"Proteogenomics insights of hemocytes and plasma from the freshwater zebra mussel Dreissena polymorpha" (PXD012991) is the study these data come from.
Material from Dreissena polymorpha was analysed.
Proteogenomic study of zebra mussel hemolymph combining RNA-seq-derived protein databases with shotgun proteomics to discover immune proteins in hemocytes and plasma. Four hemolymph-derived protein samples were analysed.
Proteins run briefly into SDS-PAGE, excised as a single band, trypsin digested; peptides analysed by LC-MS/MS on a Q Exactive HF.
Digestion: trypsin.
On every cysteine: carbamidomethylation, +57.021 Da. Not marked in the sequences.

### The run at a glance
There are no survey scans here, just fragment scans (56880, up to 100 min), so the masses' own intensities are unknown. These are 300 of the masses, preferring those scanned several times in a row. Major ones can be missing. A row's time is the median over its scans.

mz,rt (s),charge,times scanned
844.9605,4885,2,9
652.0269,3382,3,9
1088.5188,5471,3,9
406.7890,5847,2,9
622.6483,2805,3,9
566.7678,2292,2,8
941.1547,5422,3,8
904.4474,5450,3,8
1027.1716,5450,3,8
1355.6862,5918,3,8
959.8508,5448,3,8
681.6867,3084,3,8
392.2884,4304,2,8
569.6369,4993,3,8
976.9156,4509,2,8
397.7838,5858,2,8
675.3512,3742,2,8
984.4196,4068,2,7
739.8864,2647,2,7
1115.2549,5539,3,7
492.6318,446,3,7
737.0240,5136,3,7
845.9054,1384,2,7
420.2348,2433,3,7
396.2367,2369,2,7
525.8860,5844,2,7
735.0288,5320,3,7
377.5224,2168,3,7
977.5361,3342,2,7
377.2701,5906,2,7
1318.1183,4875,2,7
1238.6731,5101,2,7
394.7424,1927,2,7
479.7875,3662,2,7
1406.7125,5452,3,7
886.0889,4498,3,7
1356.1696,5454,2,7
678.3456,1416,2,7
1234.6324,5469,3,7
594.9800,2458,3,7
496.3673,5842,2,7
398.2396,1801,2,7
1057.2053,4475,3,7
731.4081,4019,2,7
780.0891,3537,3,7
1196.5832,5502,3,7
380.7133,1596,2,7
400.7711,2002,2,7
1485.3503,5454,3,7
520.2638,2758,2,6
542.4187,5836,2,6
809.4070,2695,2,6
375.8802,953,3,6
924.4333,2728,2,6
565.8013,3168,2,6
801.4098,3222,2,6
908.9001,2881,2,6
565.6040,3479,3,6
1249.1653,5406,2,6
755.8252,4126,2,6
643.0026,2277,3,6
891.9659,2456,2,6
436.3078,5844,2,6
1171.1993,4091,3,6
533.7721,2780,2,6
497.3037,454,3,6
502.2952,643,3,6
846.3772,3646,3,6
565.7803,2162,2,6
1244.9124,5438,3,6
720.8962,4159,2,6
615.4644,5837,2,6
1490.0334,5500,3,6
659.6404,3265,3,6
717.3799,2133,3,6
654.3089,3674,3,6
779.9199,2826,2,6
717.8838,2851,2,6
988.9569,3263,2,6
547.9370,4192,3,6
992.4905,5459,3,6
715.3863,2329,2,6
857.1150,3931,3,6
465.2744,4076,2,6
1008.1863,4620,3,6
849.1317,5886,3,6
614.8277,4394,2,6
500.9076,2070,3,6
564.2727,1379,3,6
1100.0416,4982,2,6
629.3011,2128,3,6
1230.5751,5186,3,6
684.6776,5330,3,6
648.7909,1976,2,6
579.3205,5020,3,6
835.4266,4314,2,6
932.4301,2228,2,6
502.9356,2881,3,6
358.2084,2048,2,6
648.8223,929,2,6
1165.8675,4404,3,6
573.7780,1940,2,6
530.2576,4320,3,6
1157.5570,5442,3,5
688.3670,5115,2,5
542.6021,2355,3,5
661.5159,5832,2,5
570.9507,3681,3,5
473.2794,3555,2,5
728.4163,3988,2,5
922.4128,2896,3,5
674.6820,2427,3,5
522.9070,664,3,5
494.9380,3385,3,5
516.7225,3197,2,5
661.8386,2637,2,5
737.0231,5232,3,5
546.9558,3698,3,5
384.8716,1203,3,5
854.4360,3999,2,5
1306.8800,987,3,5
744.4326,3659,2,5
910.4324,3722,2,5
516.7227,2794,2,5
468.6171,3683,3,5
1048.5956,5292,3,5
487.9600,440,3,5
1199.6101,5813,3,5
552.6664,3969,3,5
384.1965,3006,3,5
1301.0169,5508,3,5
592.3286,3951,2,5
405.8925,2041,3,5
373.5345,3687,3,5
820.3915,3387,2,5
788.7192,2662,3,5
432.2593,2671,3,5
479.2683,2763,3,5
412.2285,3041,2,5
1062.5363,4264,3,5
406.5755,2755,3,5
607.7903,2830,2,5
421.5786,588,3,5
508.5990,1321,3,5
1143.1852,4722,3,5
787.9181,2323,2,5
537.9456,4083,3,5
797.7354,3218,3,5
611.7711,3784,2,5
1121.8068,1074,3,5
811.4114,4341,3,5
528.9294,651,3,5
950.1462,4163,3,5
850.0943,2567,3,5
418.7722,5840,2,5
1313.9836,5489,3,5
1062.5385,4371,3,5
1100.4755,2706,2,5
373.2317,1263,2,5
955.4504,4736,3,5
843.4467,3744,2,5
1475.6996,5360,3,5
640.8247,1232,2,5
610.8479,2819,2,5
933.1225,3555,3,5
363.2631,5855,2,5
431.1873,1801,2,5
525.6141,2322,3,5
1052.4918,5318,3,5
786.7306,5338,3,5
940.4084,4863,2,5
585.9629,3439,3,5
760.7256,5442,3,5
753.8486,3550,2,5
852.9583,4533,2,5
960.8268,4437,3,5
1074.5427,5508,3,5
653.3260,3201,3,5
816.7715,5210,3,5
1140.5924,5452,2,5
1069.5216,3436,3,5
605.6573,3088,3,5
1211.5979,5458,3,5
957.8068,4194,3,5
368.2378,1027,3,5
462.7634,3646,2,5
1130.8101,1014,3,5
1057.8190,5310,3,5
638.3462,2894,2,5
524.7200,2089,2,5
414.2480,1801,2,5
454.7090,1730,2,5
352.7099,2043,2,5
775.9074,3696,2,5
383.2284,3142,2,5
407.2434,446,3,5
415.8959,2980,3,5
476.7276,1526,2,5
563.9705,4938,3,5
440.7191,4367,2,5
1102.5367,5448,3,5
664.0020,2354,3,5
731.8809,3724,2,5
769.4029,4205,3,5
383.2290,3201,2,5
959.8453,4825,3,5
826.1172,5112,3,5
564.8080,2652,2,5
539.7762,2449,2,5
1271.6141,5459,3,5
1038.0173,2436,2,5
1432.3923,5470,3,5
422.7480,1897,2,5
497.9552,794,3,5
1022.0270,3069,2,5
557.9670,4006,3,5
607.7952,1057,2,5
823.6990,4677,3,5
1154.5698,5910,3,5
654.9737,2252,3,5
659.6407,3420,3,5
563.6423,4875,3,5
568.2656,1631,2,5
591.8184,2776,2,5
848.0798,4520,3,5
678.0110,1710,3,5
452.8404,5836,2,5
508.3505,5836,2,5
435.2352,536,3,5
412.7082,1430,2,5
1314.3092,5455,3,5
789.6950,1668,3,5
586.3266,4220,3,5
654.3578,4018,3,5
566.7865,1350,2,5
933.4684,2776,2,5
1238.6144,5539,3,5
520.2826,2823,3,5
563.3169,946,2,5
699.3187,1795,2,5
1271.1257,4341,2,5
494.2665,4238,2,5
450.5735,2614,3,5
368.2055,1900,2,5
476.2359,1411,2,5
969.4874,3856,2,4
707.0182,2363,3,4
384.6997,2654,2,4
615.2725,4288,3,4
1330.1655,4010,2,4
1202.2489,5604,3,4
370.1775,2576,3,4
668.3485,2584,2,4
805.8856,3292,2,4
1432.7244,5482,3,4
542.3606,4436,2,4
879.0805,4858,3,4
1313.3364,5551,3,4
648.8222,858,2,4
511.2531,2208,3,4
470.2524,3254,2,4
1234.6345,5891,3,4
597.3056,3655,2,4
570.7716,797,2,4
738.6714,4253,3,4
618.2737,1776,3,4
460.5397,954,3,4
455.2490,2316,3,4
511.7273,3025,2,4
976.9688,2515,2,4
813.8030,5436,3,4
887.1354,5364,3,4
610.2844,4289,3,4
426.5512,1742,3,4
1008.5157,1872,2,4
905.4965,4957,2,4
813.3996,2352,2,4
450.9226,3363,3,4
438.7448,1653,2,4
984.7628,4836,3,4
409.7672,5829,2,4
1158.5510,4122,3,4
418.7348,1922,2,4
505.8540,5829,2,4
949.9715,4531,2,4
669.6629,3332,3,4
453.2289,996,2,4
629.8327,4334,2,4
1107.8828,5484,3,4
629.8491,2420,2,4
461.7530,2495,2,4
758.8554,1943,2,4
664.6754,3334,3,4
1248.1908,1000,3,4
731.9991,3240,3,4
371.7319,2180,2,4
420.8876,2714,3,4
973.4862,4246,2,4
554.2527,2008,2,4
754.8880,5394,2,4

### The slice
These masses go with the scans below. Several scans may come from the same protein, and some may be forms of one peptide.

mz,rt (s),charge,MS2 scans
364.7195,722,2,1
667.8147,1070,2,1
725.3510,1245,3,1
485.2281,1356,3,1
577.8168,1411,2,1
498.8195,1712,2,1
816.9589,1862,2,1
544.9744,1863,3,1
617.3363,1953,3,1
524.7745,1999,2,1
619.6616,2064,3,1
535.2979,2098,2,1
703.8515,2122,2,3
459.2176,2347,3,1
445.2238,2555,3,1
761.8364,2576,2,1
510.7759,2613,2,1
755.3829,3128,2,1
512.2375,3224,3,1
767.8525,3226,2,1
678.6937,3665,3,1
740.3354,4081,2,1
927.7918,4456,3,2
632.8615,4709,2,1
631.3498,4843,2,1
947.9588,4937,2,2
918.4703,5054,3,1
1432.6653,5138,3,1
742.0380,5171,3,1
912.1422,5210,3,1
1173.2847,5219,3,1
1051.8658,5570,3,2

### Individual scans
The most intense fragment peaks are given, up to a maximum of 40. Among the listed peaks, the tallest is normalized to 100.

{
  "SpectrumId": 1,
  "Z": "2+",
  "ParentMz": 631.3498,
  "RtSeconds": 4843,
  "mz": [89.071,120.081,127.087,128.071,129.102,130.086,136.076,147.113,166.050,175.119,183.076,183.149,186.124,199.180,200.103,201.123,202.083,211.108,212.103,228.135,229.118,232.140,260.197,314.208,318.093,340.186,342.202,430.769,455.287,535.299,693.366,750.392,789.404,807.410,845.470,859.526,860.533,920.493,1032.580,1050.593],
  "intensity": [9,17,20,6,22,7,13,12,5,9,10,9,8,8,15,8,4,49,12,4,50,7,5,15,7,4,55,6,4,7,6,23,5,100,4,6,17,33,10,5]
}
Assigned peaks: 120.081 (imm. F), 175.119 (y1), 201.123 (a2), 211.108 (b2-H2O), 228.135 (internal IGG), 229.118 (b2), 232.140 (y2), 314.208 (a3), 342.202 (b3), 455.287 (b4), 535.299 (y5), 693.366 (y7), 750.392 (y8), 789.404 (y9-H2O), 807.410 (y9), 920.493 (y10)
Top candidate: [Acetyl]-SVLIGGGTGFVGR, probability 0.99
From: Epimerase family protein SDR39U1 (DPMN_070523, A0A9D3Z3A0)

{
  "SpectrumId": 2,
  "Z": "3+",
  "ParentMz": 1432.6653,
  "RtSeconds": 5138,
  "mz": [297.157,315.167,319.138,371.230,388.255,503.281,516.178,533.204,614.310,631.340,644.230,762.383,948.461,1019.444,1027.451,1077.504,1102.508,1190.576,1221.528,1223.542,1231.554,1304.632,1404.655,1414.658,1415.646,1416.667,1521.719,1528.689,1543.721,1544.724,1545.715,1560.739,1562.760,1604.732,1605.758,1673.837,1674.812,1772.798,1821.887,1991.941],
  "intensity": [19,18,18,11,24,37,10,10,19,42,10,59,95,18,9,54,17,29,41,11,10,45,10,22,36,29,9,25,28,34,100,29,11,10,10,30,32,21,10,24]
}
Assigned peaks: 297.157 (b3-H2O), 315.167 (b3), 319.138 (internal GNF), 371.230 (y3-NH3), 388.255 (y3), 503.281 (y4), 516.178 (internal PECE), 614.310 (y5-NH3), 631.340 (y5), 644.230 (internal PECEQ), 762.383 (y6), 948.461 (y7), 1077.504 (y8), 1190.576 (y9), 1221.528 (b10), 1304.632 (y10), 1414.658 (b12-NH3), 1415.646 (y11-NH3), 1528.689 (b13-NH3), 1543.721 (y12-NH3), 1544.724 (y12-NH3 M+1), 1545.715 (b13), 1560.739 (y12), 1605.758 (y26-H2O(2+)), 1673.837 (y13), 1991.941 (y16)
Top candidate: NTVEGQFCERPLNPECEQLGNFLQQNLEWMQDQIK isolated at M+3, probability 0.70; else NTVEGQFCERPLNPECEQ[Deamidated]LGNFLQQNLEWMQDQIK isolated at M+2, probability 0.10; else NTVEGQFCERPLNPECEQLGN[Deamidated]FLQQNLEWMQDQIK isolated at M+2, probability 0.05; else anything else, probability 0.15
From: Phospholipase B-like (DPMN_083818, A0A9D4BIT9)

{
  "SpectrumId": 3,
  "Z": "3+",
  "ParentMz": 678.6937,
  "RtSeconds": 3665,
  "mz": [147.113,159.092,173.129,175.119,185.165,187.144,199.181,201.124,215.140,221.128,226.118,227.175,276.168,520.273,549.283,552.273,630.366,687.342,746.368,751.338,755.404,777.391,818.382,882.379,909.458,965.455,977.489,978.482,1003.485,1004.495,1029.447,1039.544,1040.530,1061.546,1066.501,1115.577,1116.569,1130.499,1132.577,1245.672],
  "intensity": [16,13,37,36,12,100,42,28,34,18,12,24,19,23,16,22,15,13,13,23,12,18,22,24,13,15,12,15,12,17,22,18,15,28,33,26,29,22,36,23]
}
Assigned peaks: 147.113 (y1), 173.129 (a2), 201.124 (b2), 549.283 (y4), 777.391 (y6), 1061.546 (y9), 1132.577 (y10), 1245.672 (y11)
Top candidate: ISDTTGTLLAGNLLDKNCK, probability 0.90
From: Phosphotransferase (DPMN_052038, A0A9D4CK52)

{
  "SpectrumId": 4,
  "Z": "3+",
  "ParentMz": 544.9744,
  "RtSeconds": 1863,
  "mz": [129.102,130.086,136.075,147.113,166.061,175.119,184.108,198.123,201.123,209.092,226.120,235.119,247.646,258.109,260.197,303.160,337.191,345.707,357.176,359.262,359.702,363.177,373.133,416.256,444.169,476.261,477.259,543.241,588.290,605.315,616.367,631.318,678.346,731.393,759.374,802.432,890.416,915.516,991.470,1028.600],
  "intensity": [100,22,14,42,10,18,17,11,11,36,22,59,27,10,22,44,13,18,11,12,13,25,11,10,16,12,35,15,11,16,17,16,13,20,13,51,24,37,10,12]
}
Assigned peaks: 129.102 (y1-H2O), 130.086 (y1-NH3), 147.113 (y1), 226.120 (b2-NH3), 235.119 (internal PH), 258.109 (internal QE), 260.197 (y2), 303.160 (b5(2+)), 357.176 (internal QEV), 359.262 (y3), 359.702 (b6(2+)), 363.177 (internal PHQ), 373.133 (internal DQE), 444.169 (internal ADQE), 476.261 (internal PHQI), 477.259 (b4), 588.290 (b5-NH3), 605.315 (b5), 616.367 (y5), 731.393 (y6), 802.432 (y7), 915.516 (y8), 1028.600 (y9)
Top candidate: NKPHQILADQEVIK, probability 0.99
From: RCC1-like domain-containing protein (DPMN_131569, A0A9D4H788)

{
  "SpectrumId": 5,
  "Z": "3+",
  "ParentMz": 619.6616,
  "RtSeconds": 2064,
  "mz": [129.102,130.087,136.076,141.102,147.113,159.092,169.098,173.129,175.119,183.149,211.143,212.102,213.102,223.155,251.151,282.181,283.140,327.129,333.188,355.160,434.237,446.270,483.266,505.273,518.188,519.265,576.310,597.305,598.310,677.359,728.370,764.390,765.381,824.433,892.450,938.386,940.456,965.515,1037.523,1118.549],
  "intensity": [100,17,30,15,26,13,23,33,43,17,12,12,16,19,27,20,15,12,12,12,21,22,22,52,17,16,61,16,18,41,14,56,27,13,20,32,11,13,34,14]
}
Assigned peaks: 141.102 (internal PA-CO), 169.098 (internal PA), 175.119 (y1), 183.149 (a2), 211.143 (b2), 282.181 (b3), 333.188 (y3), 355.160 (internal PEQ), 434.237 (y4), 483.266 (b9(2+)), 505.273 (y5), 576.310 (y6), 677.359 (y7), 764.390 (y8), 892.450 (y9), 1118.549 (y11)
Top candidate: LPALKESPEQSTAATASR, probability 0.99
From: Ubiquitin carboxyl-terminal hydrolase 14 (DPMN_040249, A0A9D4CWC0)

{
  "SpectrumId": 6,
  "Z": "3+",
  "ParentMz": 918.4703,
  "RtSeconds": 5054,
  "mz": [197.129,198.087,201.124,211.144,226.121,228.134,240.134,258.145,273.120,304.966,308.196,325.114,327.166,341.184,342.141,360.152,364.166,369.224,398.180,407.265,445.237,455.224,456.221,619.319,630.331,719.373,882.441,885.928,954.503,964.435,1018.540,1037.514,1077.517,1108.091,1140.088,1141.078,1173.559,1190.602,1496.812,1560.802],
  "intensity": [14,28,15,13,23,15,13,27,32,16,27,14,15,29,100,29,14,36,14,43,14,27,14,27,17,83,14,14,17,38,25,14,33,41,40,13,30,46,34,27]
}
Assigned peaks: 258.145 (y2-H2O), 273.120 (b3), 308.196 (internal IPP), 342.141 (b4-H2O), 360.152 (b4), 407.265 (internal PPIV), 455.224 (b5-H2O), 719.373 (y6), 882.441 (y7), 1108.091 (y19-CH4SO(2+)), 1140.088 (y19(2+)), 1496.812 (b14-H2O)
Top candidate: SGQSIPPIVFLQ[Deamidated]VFHM[Oxidation]AYPQFAEK isolated at M+2, probability 0.60; else anything else, probability 0.40
From: Ubiquitin carboxyl-terminal hydrolase 14 (DPMN_040249, A0A9D4CWC0), if the peptide is right

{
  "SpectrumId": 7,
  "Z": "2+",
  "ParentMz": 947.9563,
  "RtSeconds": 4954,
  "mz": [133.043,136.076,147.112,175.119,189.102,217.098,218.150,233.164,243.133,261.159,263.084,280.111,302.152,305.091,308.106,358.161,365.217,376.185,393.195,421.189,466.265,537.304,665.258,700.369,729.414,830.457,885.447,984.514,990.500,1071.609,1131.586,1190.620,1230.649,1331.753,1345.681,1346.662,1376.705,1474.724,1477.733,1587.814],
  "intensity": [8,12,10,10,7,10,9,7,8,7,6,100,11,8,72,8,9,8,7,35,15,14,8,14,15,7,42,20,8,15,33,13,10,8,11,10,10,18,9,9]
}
Assigned peaks: 133.043 (a1), 136.076 (imm. Y), 147.112 (y1), 218.150 (y2), 233.164 (internal FI-CO), 243.133 (internal IE), 261.159 (internal FI), 280.111 (a2), 308.106 (b2), 358.161 (internal IED), 365.217 (y3), 393.195 (a3), 421.189 (b3), 466.265 (y4), 537.304 (y5), 665.258 (b5), 700.369 (y6), 885.447 (y8), 984.514 (y9), 1131.586 (y10), 1230.649 (y11), 1345.681 (y12), 1474.724 (y13), 1587.814 (y14)
Top candidate: CFIEDVFVGQYATFAK, probability 0.99
From: RCC1-like domain-containing protein (DPMN_131569, A0A9D4H788)
Further peaks fit a co-eluting peptide: SCGLTWSINMELSALGR [z=2] - 175.119 (y1), 305.091 (b3), 990.500 (y9), 1190.620 (y11), 1376.705 (y12)

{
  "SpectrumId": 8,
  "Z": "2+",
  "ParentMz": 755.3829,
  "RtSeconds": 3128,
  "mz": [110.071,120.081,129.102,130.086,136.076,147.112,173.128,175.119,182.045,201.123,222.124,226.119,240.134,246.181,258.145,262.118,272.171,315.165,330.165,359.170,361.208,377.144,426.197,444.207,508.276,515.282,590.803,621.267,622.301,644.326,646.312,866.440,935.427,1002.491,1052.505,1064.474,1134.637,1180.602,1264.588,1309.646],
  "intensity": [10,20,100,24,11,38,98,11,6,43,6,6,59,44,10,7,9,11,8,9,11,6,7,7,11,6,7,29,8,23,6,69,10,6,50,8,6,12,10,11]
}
Assigned peaks: 120.081 (imm. F), 129.102 (y1-H2O), 130.086 (y1-NH3), 147.112 (y1), 173.128 (a2), 201.123 (b2), 240.134 (internal EK-H2O), 246.181 (y2), 258.145 (internal EK), 262.118 (internal FN), 315.165 (internal EKG), 330.165 (b3), 359.170 (internal PFN), 361.208 (y3), 377.144 (internal NFD), 444.207 (internal EKGE), 508.276 (y4), 515.282 (b5), 590.803 (y10(2+)), 621.267 (internal PFNFD), 644.326 (b6), 866.440 (y7), 1002.491 (b9), 1052.505 (y9), 1180.602 (y10), 1264.588 (b11), 1309.646 (y11)
Top candidate: SIEKGEPFNFDVK, probability 0.99
From: Arb2 domain-containing protein (DPMN_110019, A0A9D4KBD3)

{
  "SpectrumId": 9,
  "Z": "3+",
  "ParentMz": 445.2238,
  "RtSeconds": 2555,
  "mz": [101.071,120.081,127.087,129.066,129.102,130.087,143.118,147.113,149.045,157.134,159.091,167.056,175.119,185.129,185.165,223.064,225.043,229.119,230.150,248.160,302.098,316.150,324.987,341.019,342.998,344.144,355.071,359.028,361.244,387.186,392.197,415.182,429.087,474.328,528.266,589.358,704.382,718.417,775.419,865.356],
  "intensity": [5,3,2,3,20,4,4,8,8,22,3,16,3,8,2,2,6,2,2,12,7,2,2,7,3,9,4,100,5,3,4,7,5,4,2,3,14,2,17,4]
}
Assigned peaks: 101.071 (a2), 129.066 (b2), 129.102 (y1-H2O), 130.087 (y1-NH3), 147.113 (y1), 159.091 (imm. W), 392.197 (y4), 865.356 (y8)
Top candidate: GAVLKDDGWGGMK, probability 0.90
From: Ubiquitin carboxyl-terminal hydrolase 14 (DPMN_040249, A0A9D4CWC0)
Further peaks fit a co-eluting peptide: LADDLITK [z=2] - 185.129 (b2), 248.160 (y2), 361.244 (y3), 415.182 (b4), 474.328 (y4), 528.266 (b5), 589.358 (y5), 704.382 (y6), 775.419 (y7)

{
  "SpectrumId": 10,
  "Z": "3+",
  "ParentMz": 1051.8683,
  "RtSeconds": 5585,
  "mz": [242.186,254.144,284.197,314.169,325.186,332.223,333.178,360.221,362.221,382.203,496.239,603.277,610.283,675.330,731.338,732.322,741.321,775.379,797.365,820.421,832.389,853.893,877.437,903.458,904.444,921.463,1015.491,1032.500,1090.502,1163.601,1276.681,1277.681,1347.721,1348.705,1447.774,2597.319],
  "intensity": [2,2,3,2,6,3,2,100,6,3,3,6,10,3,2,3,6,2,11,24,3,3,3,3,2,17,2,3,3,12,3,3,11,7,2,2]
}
Assigned peaks: nothing assigned
Top candidate: no confident match
Several fragments fit a peptide of similar m/z: AELKCETSGNFENLLVALLETPINYDAK [z=3] - 314.169 (b3), 333.178 (y3), 496.239 (y4), 610.283 (y5), 731.338 (b6), 820.421 (y7), 832.389 (b7), 921.463 (y8), 1163.601 (y10), 1276.681 (y11), 1347.721 (y12)

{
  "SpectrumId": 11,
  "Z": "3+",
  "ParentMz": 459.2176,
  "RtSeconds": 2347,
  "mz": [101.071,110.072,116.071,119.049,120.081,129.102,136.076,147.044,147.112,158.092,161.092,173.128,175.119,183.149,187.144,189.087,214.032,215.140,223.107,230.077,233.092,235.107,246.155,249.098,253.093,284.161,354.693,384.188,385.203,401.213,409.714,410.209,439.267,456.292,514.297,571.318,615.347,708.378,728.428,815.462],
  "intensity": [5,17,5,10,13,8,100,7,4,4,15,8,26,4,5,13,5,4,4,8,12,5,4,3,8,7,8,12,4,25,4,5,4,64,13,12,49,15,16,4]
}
Assigned peaks: 101.071 (imm. Q), 110.072 (imm. H), 120.081 (imm. F), 136.076 (imm. Y), 158.092 (y1-NH3), 175.119 (y1), 230.077 (internal ND), 246.155 (y2), 253.093 (internal HD), 354.693 (y6(2+)), 409.714 (y7-H2O(2+)), 410.209 (y7-NH3(2+)), 439.267 (y4-NH3), 456.292 (y4), 571.318 (y5), 708.378 (y6)
Top candidate: YNDFQHDPLAR, probability 0.99
From: Phospholipase B-like (DPMN_083818, A0A9D4BIT9)

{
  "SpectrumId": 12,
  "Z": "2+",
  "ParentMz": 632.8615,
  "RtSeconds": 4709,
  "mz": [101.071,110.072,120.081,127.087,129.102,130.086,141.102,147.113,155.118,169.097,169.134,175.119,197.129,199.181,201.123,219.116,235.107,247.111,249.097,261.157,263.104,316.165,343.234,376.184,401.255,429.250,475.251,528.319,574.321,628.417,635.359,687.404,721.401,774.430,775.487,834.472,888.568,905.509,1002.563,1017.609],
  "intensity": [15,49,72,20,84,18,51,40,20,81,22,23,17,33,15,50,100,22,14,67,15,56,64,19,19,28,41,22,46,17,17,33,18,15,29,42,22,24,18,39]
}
Assigned peaks: 101.071 (imm. Q), 120.081 (imm. F), 175.119 (y1), 219.116 (a2), 247.111 (b2), 628.417 (y5), 775.487 (y6), 888.568 (y7), 1017.609 (y8)
Top candidate: M[Oxidation]VELFLIQVR isolated at M+1, probability 0.85; else anything else, probability 0.15
From: Phospholipase B-like (DPMN_083818, A0A9D4BIT9)

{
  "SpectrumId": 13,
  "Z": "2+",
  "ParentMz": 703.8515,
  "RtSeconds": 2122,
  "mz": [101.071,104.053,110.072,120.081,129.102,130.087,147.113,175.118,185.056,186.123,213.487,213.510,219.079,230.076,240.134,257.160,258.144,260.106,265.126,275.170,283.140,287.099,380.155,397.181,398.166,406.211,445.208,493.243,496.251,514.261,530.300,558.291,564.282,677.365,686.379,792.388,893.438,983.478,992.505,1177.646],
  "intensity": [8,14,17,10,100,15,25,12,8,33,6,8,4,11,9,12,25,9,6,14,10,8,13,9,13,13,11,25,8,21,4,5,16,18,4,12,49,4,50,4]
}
Assigned peaks: 101.071 (imm. Q), 104.053 (imm. M), 129.102 (y1-H2O), 130.087 (y1-NH3), 147.113 (y1), 186.123 (internal GK), 219.079 (internal SM), 230.076 (b2), 257.160 (y2-H2O), 258.144 (y2-NH3), 260.106 (internal MQ), 275.170 (y2), 287.099 (b3), 397.181 (b4-H2O), 398.166 (b4-NH3), 406.211 (y3), 493.243 (y4), 496.251 (b5-H2O), 514.261 (b5), 564.282 (y5), 677.365 (y6), 792.388 (y7), 893.438 (y8), 983.478 (b10-H2O), 992.505 (y9)
Top candidate: DNGKVTDLASMQK, probability 0.99
From: Phospholipase B-like (DPMN_083818, A0A9D4BIT9)

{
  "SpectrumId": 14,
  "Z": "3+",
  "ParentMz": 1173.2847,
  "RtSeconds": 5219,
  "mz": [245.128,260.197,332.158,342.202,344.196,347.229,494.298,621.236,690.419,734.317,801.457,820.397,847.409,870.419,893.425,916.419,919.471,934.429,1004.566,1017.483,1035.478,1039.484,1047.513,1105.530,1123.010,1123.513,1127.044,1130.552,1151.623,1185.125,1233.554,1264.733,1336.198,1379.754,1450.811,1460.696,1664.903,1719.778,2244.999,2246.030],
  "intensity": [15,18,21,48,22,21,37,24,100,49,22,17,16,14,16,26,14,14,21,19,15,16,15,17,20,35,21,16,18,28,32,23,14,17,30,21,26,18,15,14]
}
Assigned peaks: 245.128 (internal PF), 332.158 (internal PFS), 344.196 (internal PVF), 347.229 (y3), 494.298 (y4), 621.236 (internal PFSCE), 690.419 (y6), 734.317 (b6), 801.457 (y7-NH3), 847.409 (b7), 870.419 (b15(2+)), 916.419 (b8-H2O), 934.429 (b8), 1004.566 (y9), 1047.513 (b9), 1127.044 (b20(2+)), 1130.552 (b10-H2O), 1151.623 (y10), 1185.125 (y21(2+)), 1264.733 (y11), 1379.754 (y12), 1450.811 (y13), 1664.903 (y15)
Top candidate: IPFSCELSLTPTQQHLDVADLFSVQPVFLSK isolated at M+1, probability 0.90
From: Uncharacterized protein (DPMN_008110, A0A9D4MXG4)

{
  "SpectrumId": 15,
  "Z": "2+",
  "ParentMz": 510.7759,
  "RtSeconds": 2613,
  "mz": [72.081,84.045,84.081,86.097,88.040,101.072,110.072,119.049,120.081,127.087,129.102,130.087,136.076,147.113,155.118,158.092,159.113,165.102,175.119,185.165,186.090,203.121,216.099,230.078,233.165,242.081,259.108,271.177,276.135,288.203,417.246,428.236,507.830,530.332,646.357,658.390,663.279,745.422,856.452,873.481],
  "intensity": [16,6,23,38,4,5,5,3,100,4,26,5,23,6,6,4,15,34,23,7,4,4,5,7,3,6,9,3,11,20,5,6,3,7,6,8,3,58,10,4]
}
Assigned peaks: 84.045 (imm. E-H2O), 86.097 (imm. L/I), 101.072 (imm. Q), 120.081 (imm. F), 158.092 (y1-NH3), 175.119 (y1), 216.099 (internal QS), 259.108 (b2-NH3), 271.177 (y2-NH3), 276.135 (b2), 288.203 (y2), 417.246 (y3), 428.236 (y7-H2O(2+)), 530.332 (y4), 658.390 (y5), 745.422 (y6), 856.452 (y7-NH3), 873.481 (y7)
Top candidate: FQSQLEIR, probability 0.99
From: Proline dehydrogenase (DPMN_012428, A0A9D4N3E8)

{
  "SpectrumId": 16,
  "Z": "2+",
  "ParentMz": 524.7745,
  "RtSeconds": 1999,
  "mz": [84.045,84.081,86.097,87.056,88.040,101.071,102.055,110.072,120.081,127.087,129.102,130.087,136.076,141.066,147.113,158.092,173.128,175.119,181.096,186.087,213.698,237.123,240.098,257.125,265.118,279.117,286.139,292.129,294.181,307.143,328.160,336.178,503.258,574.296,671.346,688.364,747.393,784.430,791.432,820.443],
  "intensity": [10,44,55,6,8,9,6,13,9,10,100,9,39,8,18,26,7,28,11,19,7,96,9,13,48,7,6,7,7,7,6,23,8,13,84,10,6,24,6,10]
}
Assigned peaks: 84.045 (imm. E-H2O), 86.097 (imm. L/I), 101.071 (imm. Q), 102.055 (imm. E), 136.076 (imm. Y), 158.092 (y1-NH3), 175.119 (y1), 237.123 (a2), 265.118 (b2), 336.178 (y6(2+)), 503.258 (y4), 574.296 (y5), 671.346 (y6), 784.430 (y7)
Top candidate: TYLPAQAER, probability 0.99
From: Arb2 domain-containing protein (DPMN_110019, A0A9D4KBD3)

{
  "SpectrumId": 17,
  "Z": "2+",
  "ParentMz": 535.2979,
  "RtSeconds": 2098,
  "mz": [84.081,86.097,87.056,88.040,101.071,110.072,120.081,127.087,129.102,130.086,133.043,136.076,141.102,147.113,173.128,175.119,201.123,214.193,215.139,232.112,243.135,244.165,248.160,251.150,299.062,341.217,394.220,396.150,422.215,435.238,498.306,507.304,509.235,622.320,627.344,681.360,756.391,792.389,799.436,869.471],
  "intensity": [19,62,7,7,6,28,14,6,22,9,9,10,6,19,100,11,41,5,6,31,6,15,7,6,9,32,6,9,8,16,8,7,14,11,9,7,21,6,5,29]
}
Assigned peaks: 84.081 (imm. K-NH3), 86.097 (imm. L/I), 110.072 (imm. H), 129.102 (y1-H2O), 130.086 (y1-NH3), 147.113 (y1), 173.128 (a2), 201.123 (b2), 215.139 (internal IT), 243.135 (internal LE), 248.160 (y2), 251.150 (internal HI), 396.150 (internal EEH), 435.238 (y7(2+)), 498.306 (y4), 509.235 (internal LEEH), 627.344 (y5), 756.391 (y6), 869.471 (y7)
Top candidate: SLLEEHITK, probability 0.99
From: Ubiquitin carboxyl-terminal hydrolase 14 (DPMN_040249, A0A9D4CWC0)

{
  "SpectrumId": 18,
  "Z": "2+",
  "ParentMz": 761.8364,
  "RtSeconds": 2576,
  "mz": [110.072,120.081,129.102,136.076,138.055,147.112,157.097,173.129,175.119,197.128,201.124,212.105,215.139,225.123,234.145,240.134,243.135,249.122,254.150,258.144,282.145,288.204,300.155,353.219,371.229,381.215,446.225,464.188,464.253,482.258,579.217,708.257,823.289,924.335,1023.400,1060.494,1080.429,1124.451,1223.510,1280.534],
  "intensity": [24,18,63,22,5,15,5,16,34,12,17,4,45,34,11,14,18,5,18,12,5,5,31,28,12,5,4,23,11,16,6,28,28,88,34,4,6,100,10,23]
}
Assigned peaks: 129.102 (internal GV-CO), 157.097 (internal GV), 173.129 (internal VT-CO), 175.119 (y1), 201.124 (internal VT), 215.139 (a2), 225.123 (b2-H2O), 240.134 (internal GVT-H2O), 243.135 (b2), 258.144 (internal GVT), 282.145 (b3-H2O), 300.155 (b3), 371.229 (internal LGVT), 381.215 (b4-H2O), 464.188 (y3), 482.258 (b5-H2O), 579.217 (y4), 708.257 (y5), 823.289 (y6), 924.335 (y7), 1023.400 (y8), 1124.451 (y9), 1223.510 (y10), 1280.534 (y11)
Top candidate: ELGVTVTDEDCER, probability 0.99
From: Proline dehydrogenase (DPMN_012428, A0A9D4N3E8)

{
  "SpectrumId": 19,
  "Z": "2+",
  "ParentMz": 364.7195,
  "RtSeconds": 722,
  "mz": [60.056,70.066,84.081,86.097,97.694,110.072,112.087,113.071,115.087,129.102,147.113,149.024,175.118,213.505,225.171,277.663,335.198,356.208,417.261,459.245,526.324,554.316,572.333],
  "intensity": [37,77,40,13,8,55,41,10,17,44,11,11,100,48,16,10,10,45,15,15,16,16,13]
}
Assigned peaks: nothing assigned
Top candidate: none found

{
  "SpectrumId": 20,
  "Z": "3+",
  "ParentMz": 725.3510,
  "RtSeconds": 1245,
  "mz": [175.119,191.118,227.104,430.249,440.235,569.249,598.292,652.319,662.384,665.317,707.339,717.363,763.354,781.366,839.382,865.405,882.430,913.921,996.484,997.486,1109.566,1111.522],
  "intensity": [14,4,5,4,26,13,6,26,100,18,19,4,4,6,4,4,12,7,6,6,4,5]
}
Assigned peaks: 175.119 (y1), 191.118 (a2), 440.235 (y3), 652.319 (y5), 763.354 (y6-H2O), 781.366 (y6), 865.405 (y14(2+)), 913.921 (y15(2+)), 996.484 (y8), 997.486 (y8 M+1), 1109.566 (y9)
Top candidate: AFKPEQM[Oxidation]SEISKEPDHQR isolated at M+1, probability 0.85; else anything else, probability 0.15
From: Proline dehydrogenase (DPMN_012428, A0A9D4N3E8)

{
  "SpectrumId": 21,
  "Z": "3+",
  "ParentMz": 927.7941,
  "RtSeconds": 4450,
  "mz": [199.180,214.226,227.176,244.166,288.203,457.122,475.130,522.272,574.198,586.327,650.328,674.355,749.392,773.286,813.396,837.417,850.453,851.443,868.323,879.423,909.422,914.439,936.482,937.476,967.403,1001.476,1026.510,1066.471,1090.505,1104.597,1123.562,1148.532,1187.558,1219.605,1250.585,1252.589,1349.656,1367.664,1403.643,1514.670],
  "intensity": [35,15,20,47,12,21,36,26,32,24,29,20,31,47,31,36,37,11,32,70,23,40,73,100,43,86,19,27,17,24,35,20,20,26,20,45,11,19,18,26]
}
Assigned peaks: 199.180 (a2), 227.176 (b2), 288.203 (y2), 522.272 (y4), 650.328 (y5), 674.355 (internal PGYKDL), 749.392 (y6-CH4SO), 813.396 (y6), 914.439 (y7), 937.476 (y8-CH4SO), 1001.476 (y8), 1123.562 (y9-CH4SO), 1187.558 (y9), 1403.643 (y11), 1514.670 (y12-NH3)
Top candidate: LLPGYKDLYVSQDTWSTYQSM[Oxidation]LR isolated at M+1, probability 0.90
From: Phospholipase B-like (DPMN_083818, A0A9D4BIT9)

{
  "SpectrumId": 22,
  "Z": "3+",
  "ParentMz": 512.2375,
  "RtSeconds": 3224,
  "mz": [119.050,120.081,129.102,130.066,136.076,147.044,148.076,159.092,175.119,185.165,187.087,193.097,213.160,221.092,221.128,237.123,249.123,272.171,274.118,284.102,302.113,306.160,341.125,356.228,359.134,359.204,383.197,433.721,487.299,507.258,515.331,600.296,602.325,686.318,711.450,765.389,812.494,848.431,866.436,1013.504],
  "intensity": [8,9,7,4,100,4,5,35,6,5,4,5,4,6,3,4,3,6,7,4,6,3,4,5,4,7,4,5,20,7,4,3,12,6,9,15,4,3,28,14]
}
Assigned peaks: 120.081 (imm. F), 136.076 (imm. Y), 159.092 (imm. W), 175.119 (y1), 193.097 (a2), 221.092 (b2), 221.128 (internal FT-CO), 249.123 (internal FT), 272.171 (y2), 274.118 (internal DW-CO), 302.113 (internal DW), 359.134 (internal GDW), 359.204 (y3), 383.197 (y6(2+)), 433.721 (y7(2+)), 487.299 (y4), 507.258 (y8(2+)), 600.296 (y9(2+)), 602.325 (y5), 686.318 (y11(2+)), 765.389 (y6), 848.431 (y7-H2O), 866.436 (y7), 1013.504 (y8)
Top candidate: YGDWFTYDKSPR, probability 0.99
From: Phospholipase B-like (DPMN_083818, A0A9D4BIT9)

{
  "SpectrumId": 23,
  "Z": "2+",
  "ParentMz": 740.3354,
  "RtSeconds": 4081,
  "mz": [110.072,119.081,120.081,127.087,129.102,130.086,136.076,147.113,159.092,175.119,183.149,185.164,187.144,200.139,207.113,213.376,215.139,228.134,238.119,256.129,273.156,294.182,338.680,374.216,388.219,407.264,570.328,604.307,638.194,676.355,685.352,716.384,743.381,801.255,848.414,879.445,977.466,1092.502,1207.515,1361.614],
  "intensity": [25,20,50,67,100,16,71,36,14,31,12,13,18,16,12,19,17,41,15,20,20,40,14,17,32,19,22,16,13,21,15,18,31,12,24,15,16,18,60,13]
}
Assigned peaks: nothing assigned
Top candidate: unassigned

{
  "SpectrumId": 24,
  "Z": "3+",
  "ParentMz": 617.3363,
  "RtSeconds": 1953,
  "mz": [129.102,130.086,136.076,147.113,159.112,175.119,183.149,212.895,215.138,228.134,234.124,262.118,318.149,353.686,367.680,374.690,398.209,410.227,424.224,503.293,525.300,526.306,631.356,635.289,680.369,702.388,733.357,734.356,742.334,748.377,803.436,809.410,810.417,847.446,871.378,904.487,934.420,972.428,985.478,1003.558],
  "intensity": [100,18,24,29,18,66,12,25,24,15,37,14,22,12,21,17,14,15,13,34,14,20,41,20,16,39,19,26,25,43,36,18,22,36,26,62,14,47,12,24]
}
Assigned peaks: 175.119 (y1), 183.149 (a2), 374.690 (b7(2+)), 424.224 (b8(2+)), 503.293 (y5), 631.356 (y6), 635.289 (internal PGHSQQ), 702.388 (y7), 748.377 (b7), 803.436 (y8), 847.446 (b8), 904.487 (y9), 1003.558 (y10)
Top candidate: IPGHSQQVVTTAQGTGIR, probability 0.90
From: Host cell factor Kelch-repeats domain-containing protein (DPMN_005634, A0A9D4MQ12)

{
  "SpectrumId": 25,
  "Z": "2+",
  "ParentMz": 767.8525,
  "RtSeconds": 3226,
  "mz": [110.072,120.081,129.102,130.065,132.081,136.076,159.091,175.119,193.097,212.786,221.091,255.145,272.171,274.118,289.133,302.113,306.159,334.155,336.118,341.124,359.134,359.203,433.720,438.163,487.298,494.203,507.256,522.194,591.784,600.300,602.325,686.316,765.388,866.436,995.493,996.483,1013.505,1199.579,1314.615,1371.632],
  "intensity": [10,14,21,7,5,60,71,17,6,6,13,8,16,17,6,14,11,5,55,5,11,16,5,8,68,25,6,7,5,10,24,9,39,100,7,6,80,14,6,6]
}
The same neutral mass as scan 22, at another charge and at about the same time. Recurring here: that scan's y5, y6, y7, y7(2+), y8, y8(2+), y9(2+) and y11(2+).
Assigned peaks: 120.081 (imm. F), 136.076 (imm. Y), 159.091 (imm. W), 175.119 (y1), 193.097 (a2), 221.091 (b2), 255.145 (y2-NH3), 272.171 (y2), 274.118 (internal DW-CO), 302.113 (internal DW), 306.159 (internal WF-CO), 334.155 (internal WF), 336.118 (b3), 359.134 (internal GDW), 359.203 (y3), 433.720 (y7(2+)), 487.298 (y4), 494.203 (a4), 507.256 (y8(2+)), 522.194 (b4), 591.784 (y9-NH3(2+)), 600.300 (y9(2+)), 602.325 (y5), 686.316 (y11(2+)), 765.388 (y6), 866.436 (y7), 995.493 (y8-H2O), 996.483 (y8-NH3), 1013.505 (y8), 1199.579 (y9), 1314.615 (y10), 1371.632 (y11)
Top candidate: YGDWFTYDKSPR, probability 0.99
From: Phospholipase B-like (DPMN_083818, A0A9D4BIT9)

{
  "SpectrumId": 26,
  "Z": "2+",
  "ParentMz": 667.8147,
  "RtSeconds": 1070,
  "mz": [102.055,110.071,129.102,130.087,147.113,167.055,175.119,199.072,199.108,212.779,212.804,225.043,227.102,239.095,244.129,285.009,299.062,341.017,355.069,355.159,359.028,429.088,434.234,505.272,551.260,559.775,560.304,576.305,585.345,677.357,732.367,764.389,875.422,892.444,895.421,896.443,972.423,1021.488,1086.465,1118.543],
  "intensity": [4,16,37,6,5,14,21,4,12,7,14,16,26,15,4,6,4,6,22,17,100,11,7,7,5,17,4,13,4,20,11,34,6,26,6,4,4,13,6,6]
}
Relative to scan 5, this peptide measures about 522.35 Da lighter. Recurring here: that scan's y1, y4, y5, y6, y7, y8, y9 and y11.
Assigned peaks: 102.055 (a1), 175.119 (y1), 199.072 (b2-H2O), 244.129 (internal TAA), 355.159 (internal PEQ), 434.234 (y4), 505.272 (y5), 551.260 (y11-NH3(2+)), 559.775 (y11(2+)), 576.305 (y6), 677.357 (y7), 764.389 (y8), 875.422 (y9-NH3), 892.444 (y9), 1021.488 (y10), 1118.543 (y11)
Top candidate: ESPEQSTAATASR, probability 0.99
From: Ubiquitin carboxyl-terminal hydrolase 14 (DPMN_040249, A0A9D4CWC0)

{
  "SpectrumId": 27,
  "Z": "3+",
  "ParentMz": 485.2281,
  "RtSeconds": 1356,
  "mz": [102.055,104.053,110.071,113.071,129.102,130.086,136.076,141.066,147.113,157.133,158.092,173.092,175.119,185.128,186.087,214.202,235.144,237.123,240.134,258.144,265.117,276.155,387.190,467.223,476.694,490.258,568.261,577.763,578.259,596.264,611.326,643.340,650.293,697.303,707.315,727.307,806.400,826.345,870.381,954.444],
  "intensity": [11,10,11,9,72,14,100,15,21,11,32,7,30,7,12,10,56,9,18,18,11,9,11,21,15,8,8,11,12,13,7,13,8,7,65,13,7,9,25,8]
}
Assigned peaks: nothing assigned
Top candidate: not identified

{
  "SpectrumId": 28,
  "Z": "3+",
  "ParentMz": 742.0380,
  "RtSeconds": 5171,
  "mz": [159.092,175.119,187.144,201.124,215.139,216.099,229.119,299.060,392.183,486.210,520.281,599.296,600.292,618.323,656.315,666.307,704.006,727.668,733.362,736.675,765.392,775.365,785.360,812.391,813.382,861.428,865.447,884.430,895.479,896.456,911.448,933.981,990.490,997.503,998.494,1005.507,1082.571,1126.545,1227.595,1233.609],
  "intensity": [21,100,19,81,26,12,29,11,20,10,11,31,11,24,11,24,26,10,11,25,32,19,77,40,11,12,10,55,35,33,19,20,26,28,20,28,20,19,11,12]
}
Assigned peaks: 392.183 (internal VYE), 486.210 (b4), 520.281 (y4), 599.296 (b5), 656.315 (b6), 785.360 (b7), 812.391 (y6), 861.428 (y15-NH3(2+)), 884.430 (b8), 896.456 (y16-H2O(2+)), 911.448 (y7), 997.503 (b9), 1126.545 (y9), 1227.595 (y10)
Top candidate: HYNALGEVITNTVYEMLEK, probability 0.99
From: Arb2 domain-containing protein (DPMN_110019, A0A9D4KBD3)

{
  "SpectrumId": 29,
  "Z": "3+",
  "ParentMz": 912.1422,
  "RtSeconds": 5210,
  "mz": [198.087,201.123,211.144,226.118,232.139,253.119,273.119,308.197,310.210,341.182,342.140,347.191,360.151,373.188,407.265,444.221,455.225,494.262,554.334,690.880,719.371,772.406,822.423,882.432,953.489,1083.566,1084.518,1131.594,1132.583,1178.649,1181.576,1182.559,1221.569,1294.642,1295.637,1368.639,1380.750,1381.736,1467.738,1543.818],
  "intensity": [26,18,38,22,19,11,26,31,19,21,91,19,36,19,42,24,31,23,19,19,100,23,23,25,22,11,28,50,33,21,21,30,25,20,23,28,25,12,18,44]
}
Assigned peaks: 201.123 (internal SI), 211.144 (internal IP), 226.118 (internal PQ), 273.119 (b3), 308.197 (internal IPP), 310.210 (internal PIV), 342.140 (b4-H2O), 347.191 (y3), 360.151 (b4), 373.188 (internal PQF), 407.265 (internal PPIV), 444.221 (internal PQFA), 455.225 (b5-H2O), 494.262 (y4), 554.334 (internal PPIVF), 719.371 (y6), 882.432 (y7), 1084.518 (y9), 1131.594 (y19(2+)), 1221.569 (y10), 1294.642 (b23(2+)), 1368.639 (y11)
Top candidate: SGQSIPPIVFLQVFHMAYPQFAEK, probability 0.99
From: Ubiquitin carboxyl-terminal hydrolase 14 (DPMN_040249, A0A9D4CWC0)

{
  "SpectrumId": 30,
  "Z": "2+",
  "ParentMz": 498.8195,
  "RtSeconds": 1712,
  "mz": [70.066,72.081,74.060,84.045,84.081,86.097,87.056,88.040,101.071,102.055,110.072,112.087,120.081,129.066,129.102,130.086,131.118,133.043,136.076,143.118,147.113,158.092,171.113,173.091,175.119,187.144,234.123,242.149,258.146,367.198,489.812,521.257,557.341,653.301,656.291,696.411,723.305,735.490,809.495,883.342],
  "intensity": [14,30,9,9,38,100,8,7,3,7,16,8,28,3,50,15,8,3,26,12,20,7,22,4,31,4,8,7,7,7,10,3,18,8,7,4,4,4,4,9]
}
Assigned peaks: 70.066 (imm. P), 72.081 (imm. V), 86.097 (imm. L/I), 112.087 (imm. R-NH3), 143.118 (a2), 158.092 (y1-NH3), 171.113 (b2), 175.119 (y1), 489.812 (parent-H2O(2+)), 557.341 (y5), 696.411 (y6-NH3), 735.490 (b7), 809.495 (y7-NH3)
Top candidate: VAIRPVVSR, probability 0.65; else anything else, probability 0.35
From: Proline dehydrogenase (DPMN_012428, A0A9D4N3E8), if the peptide is right

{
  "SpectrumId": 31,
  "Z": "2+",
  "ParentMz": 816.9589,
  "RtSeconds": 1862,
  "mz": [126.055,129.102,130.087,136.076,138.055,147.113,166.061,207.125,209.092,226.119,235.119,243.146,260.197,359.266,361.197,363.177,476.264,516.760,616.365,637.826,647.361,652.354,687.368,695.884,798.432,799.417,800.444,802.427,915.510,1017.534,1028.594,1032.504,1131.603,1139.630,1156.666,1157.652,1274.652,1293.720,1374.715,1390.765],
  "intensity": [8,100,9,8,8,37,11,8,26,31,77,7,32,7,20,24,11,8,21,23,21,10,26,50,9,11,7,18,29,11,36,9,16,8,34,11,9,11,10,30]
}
The same neutral mass as scan 4, at another charge and at about the same time. Shared peaks include scan 4's y1, y2, y3, y5, y7, y8 and y9.
Assigned peaks: 129.102 (y1-H2O), 130.087 (y1-NH3), 147.113 (y1), 207.125 (internal PH-CO), 226.119 (b2-NH3), 235.119 (internal PH), 243.146 (b2), 260.197 (y2), 359.266 (y3), 363.177 (internal PHQ), 476.264 (internal PHQI), 616.365 (y5), 637.826 (b11(2+)), 647.361 (y11(2+)), 687.368 (b12(2+)), 695.884 (y12(2+)), 802.427 (y7), 915.510 (y8), 1017.534 (b9), 1028.594 (y9), 1139.630 (y10-NH3), 1156.666 (y10), 1274.652 (b11), 1293.720 (y11), 1390.765 (y12)
Top candidate: NKPHQILADQEVIK, probability 0.99
From: RCC1-like domain-containing protein (DPMN_131569, A0A9D4H788)

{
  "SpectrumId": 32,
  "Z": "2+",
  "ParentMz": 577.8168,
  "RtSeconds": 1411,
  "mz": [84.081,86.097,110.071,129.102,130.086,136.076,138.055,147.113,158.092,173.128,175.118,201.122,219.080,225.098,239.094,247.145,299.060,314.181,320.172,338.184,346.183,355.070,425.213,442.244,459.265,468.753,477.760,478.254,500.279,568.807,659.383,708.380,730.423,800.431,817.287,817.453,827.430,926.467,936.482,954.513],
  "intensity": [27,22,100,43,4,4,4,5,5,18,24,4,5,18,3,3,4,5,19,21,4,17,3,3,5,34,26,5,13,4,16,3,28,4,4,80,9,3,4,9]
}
Assigned peaks: 86.097 (imm. L/I), 110.071 (imm. H), 158.092 (y1-NH3), 173.128 (a2), 175.118 (y1), 201.122 (b2), 225.098 (internal HS), 320.172 (b3-H2O), 338.184 (b3), 346.183 (y3), 425.213 (b4), 442.244 (y4-NH3), 459.265 (y4), 468.753 (y9-H2O(2+)), 477.760 (y9(2+)), 568.807 (parent-H2O(2+)), 659.383 (y6), 730.423 (y7), 800.431 (y8-NH3), 817.453 (y8), 954.513 (y9)
Top candidate: SLHSATVIGNR, probability 0.99
From: Host cell factor Kelch-repeats domain-containing protein (DPMN_005634, A0A9D4MQ12)

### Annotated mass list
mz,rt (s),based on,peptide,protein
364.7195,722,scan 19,unassigned,-
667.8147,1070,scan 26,ESPEQSTAATASR,Ubiquitin carboxyl-terminal hydrolase 14 (A0A9D4CWC0)
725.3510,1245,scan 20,AFKPEQM[Oxidation]SEISKEPDHQR isolated at M+1,Proline dehydrogenase (A0A9D4N3E8)
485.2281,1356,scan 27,unassigned,-
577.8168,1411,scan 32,SLHSATVIGNR,Host cell factor Kelch-repeats domain-containing protein (A0A9D4MQ12)
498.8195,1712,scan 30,VAIRPVVSR (uncertain),"Proline dehydrogenase (A0A9D4N3E8), if the peptide is right"
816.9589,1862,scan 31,NKPHQILADQEVIK,RCC1-like domain-containing protein (A0A9D4H788)
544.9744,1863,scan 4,NKPHQILADQEVIK,RCC1-like domain-containing protein (A0A9D4H788)
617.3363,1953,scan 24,IPGHSQQVVTTAQGTGIR,Host cell factor Kelch-repeats domain-containing protein (A0A9D4MQ12)
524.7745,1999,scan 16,TYLPAQAER,Arb2 domain-containing protein (A0A9D4KBD3)
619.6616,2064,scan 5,LPALKESPEQSTAATASR,Ubiquitin carboxyl-terminal hydrolase 14 (A0A9D4CWC0)
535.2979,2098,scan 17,SLLEEHITK,Ubiquitin carboxyl-terminal hydrolase 14 (A0A9D4CWC0)
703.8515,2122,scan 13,DNGKVTDLASMQK,Phospholipase B-like (A0A9D4BIT9)
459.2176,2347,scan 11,YNDFQHDPLAR,Phospholipase B-like (A0A9D4BIT9)
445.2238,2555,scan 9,GAVLKDDGWGGMK,Ubiquitin carboxyl-terminal hydrolase 14 (A0A9D4CWC0)
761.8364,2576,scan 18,ELGVTVTDEDCER,Proline dehydrogenase (A0A9D4N3E8)
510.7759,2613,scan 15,FQSQLEIR,Proline dehydrogenase (A0A9D4N3E8)
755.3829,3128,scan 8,SIEKGEPFNFDVK,Arb2 domain-containing protein (A0A9D4KBD3)
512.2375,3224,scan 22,YGDWFTYDKSPR,Phospholipase B-like (A0A9D4BIT9)
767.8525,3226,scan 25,YGDWFTYDKSPR,Phospholipase B-like (A0A9D4BIT9)
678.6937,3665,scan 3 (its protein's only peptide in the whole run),ISDTTGTLLAGNLLDKNCK,Phosphotransferase (A0A9D4CK52) (rests on one peptide)
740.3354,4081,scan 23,unassigned,-
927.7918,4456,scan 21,LLPGYKDLYVSQDTWSTYQSM[Oxidation]LR isolated at M+1,Phospholipase B-like (A0A9D4BIT9)
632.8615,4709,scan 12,M[Oxidation]VELFLIQVR isolated at M+1,Phospholipase B-like (A0A9D4BIT9)
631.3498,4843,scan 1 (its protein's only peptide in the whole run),[Acetyl]-SVLIGGGTGFVGR,Epimerase family protein SDR39U1 (A0A9D3Z3A0) (rests on one peptide)
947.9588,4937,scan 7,CFIEDVFVGQYATFAK,RCC1-like domain-containing protein (A0A9D4H788)
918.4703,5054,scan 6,SGQSIPPIVFLQ[Deamidated]VFHM[Oxidation]AYPQFAEK isolated at M+2 (uncertain),"Ubiquitin carboxyl-terminal hydrolase 14 (A0A9D4CWC0), if the peptide is right"
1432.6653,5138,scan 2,NTVEGQFCERPLNPECEQLGNFLQQNLEWMQDQIK isolated at M+3 (uncertain),Phospholipase B-like (A0A9D4BIT9)
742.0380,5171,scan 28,HYNALGEVITNTVYEMLEK,Arb2 domain-containing protein (A0A9D4KBD3)
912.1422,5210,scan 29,SGQSIPPIVFLQVFHMAYPQFAEK,Ubiquitin carboxyl-terminal hydrolase 14 (A0A9D4CWC0)
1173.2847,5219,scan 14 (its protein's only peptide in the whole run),IPFSCELSLTPTQQHLDVADLFSVQPVFLSK isolated at M+1,Uncharacterized protein (A0A9D4MXG4) (rests on one peptide)
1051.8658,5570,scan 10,unassigned,-

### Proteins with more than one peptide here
- Scans 2, 11, 12, 13, 21, 22 and 25: 6 peptides of Phospholipase B-like (DPMN_083818, A0A9D4BIT9). These scans cover residues 98-132, 141-150, 204-226, 395-406, 413-425 and 429-439 of its 541 residues.
- Scans 4, 7 and 31: 2 peptides of RCC1-like domain-containing protein (DPMN_131569, A0A9D4H788). These scans cover residues 164-177 and 237-252 of its 413 residues.
- Scans 5, 9, 17, 26 and 29: 5 peptides of Ubiquitin carboxyl-terminal hydrolase 14 (DPMN_040249, A0A9D4CWC0). These scans cover residues 50-62, 166-189, 215-232 and 284-292 of its 382 residues. Scan 6 may belong here too.
- Scans 8, 16 and 28: 3 peptides of Arb2 domain-containing protein (DPMN_110019, A0A9D4KBD3). These scans cover residues 74-86, 96-114 and 121-129 of its 363 residues.
- Scans 15, 18 and 20: 3 peptides of Proline dehydrogenase (DPMN_012428, A0A9D4N3E8). These scans cover residues 166-191 and 298-310 of its 623 residues. Scan 30 may belong here too.
- Scans 24 and 32: 2 peptides of Host cell factor Kelch-repeats domain-containing protein (DPMN_005634, A0A9D4MQ12). These scans cover residues 245-255 and 533-550 of its 571 residues.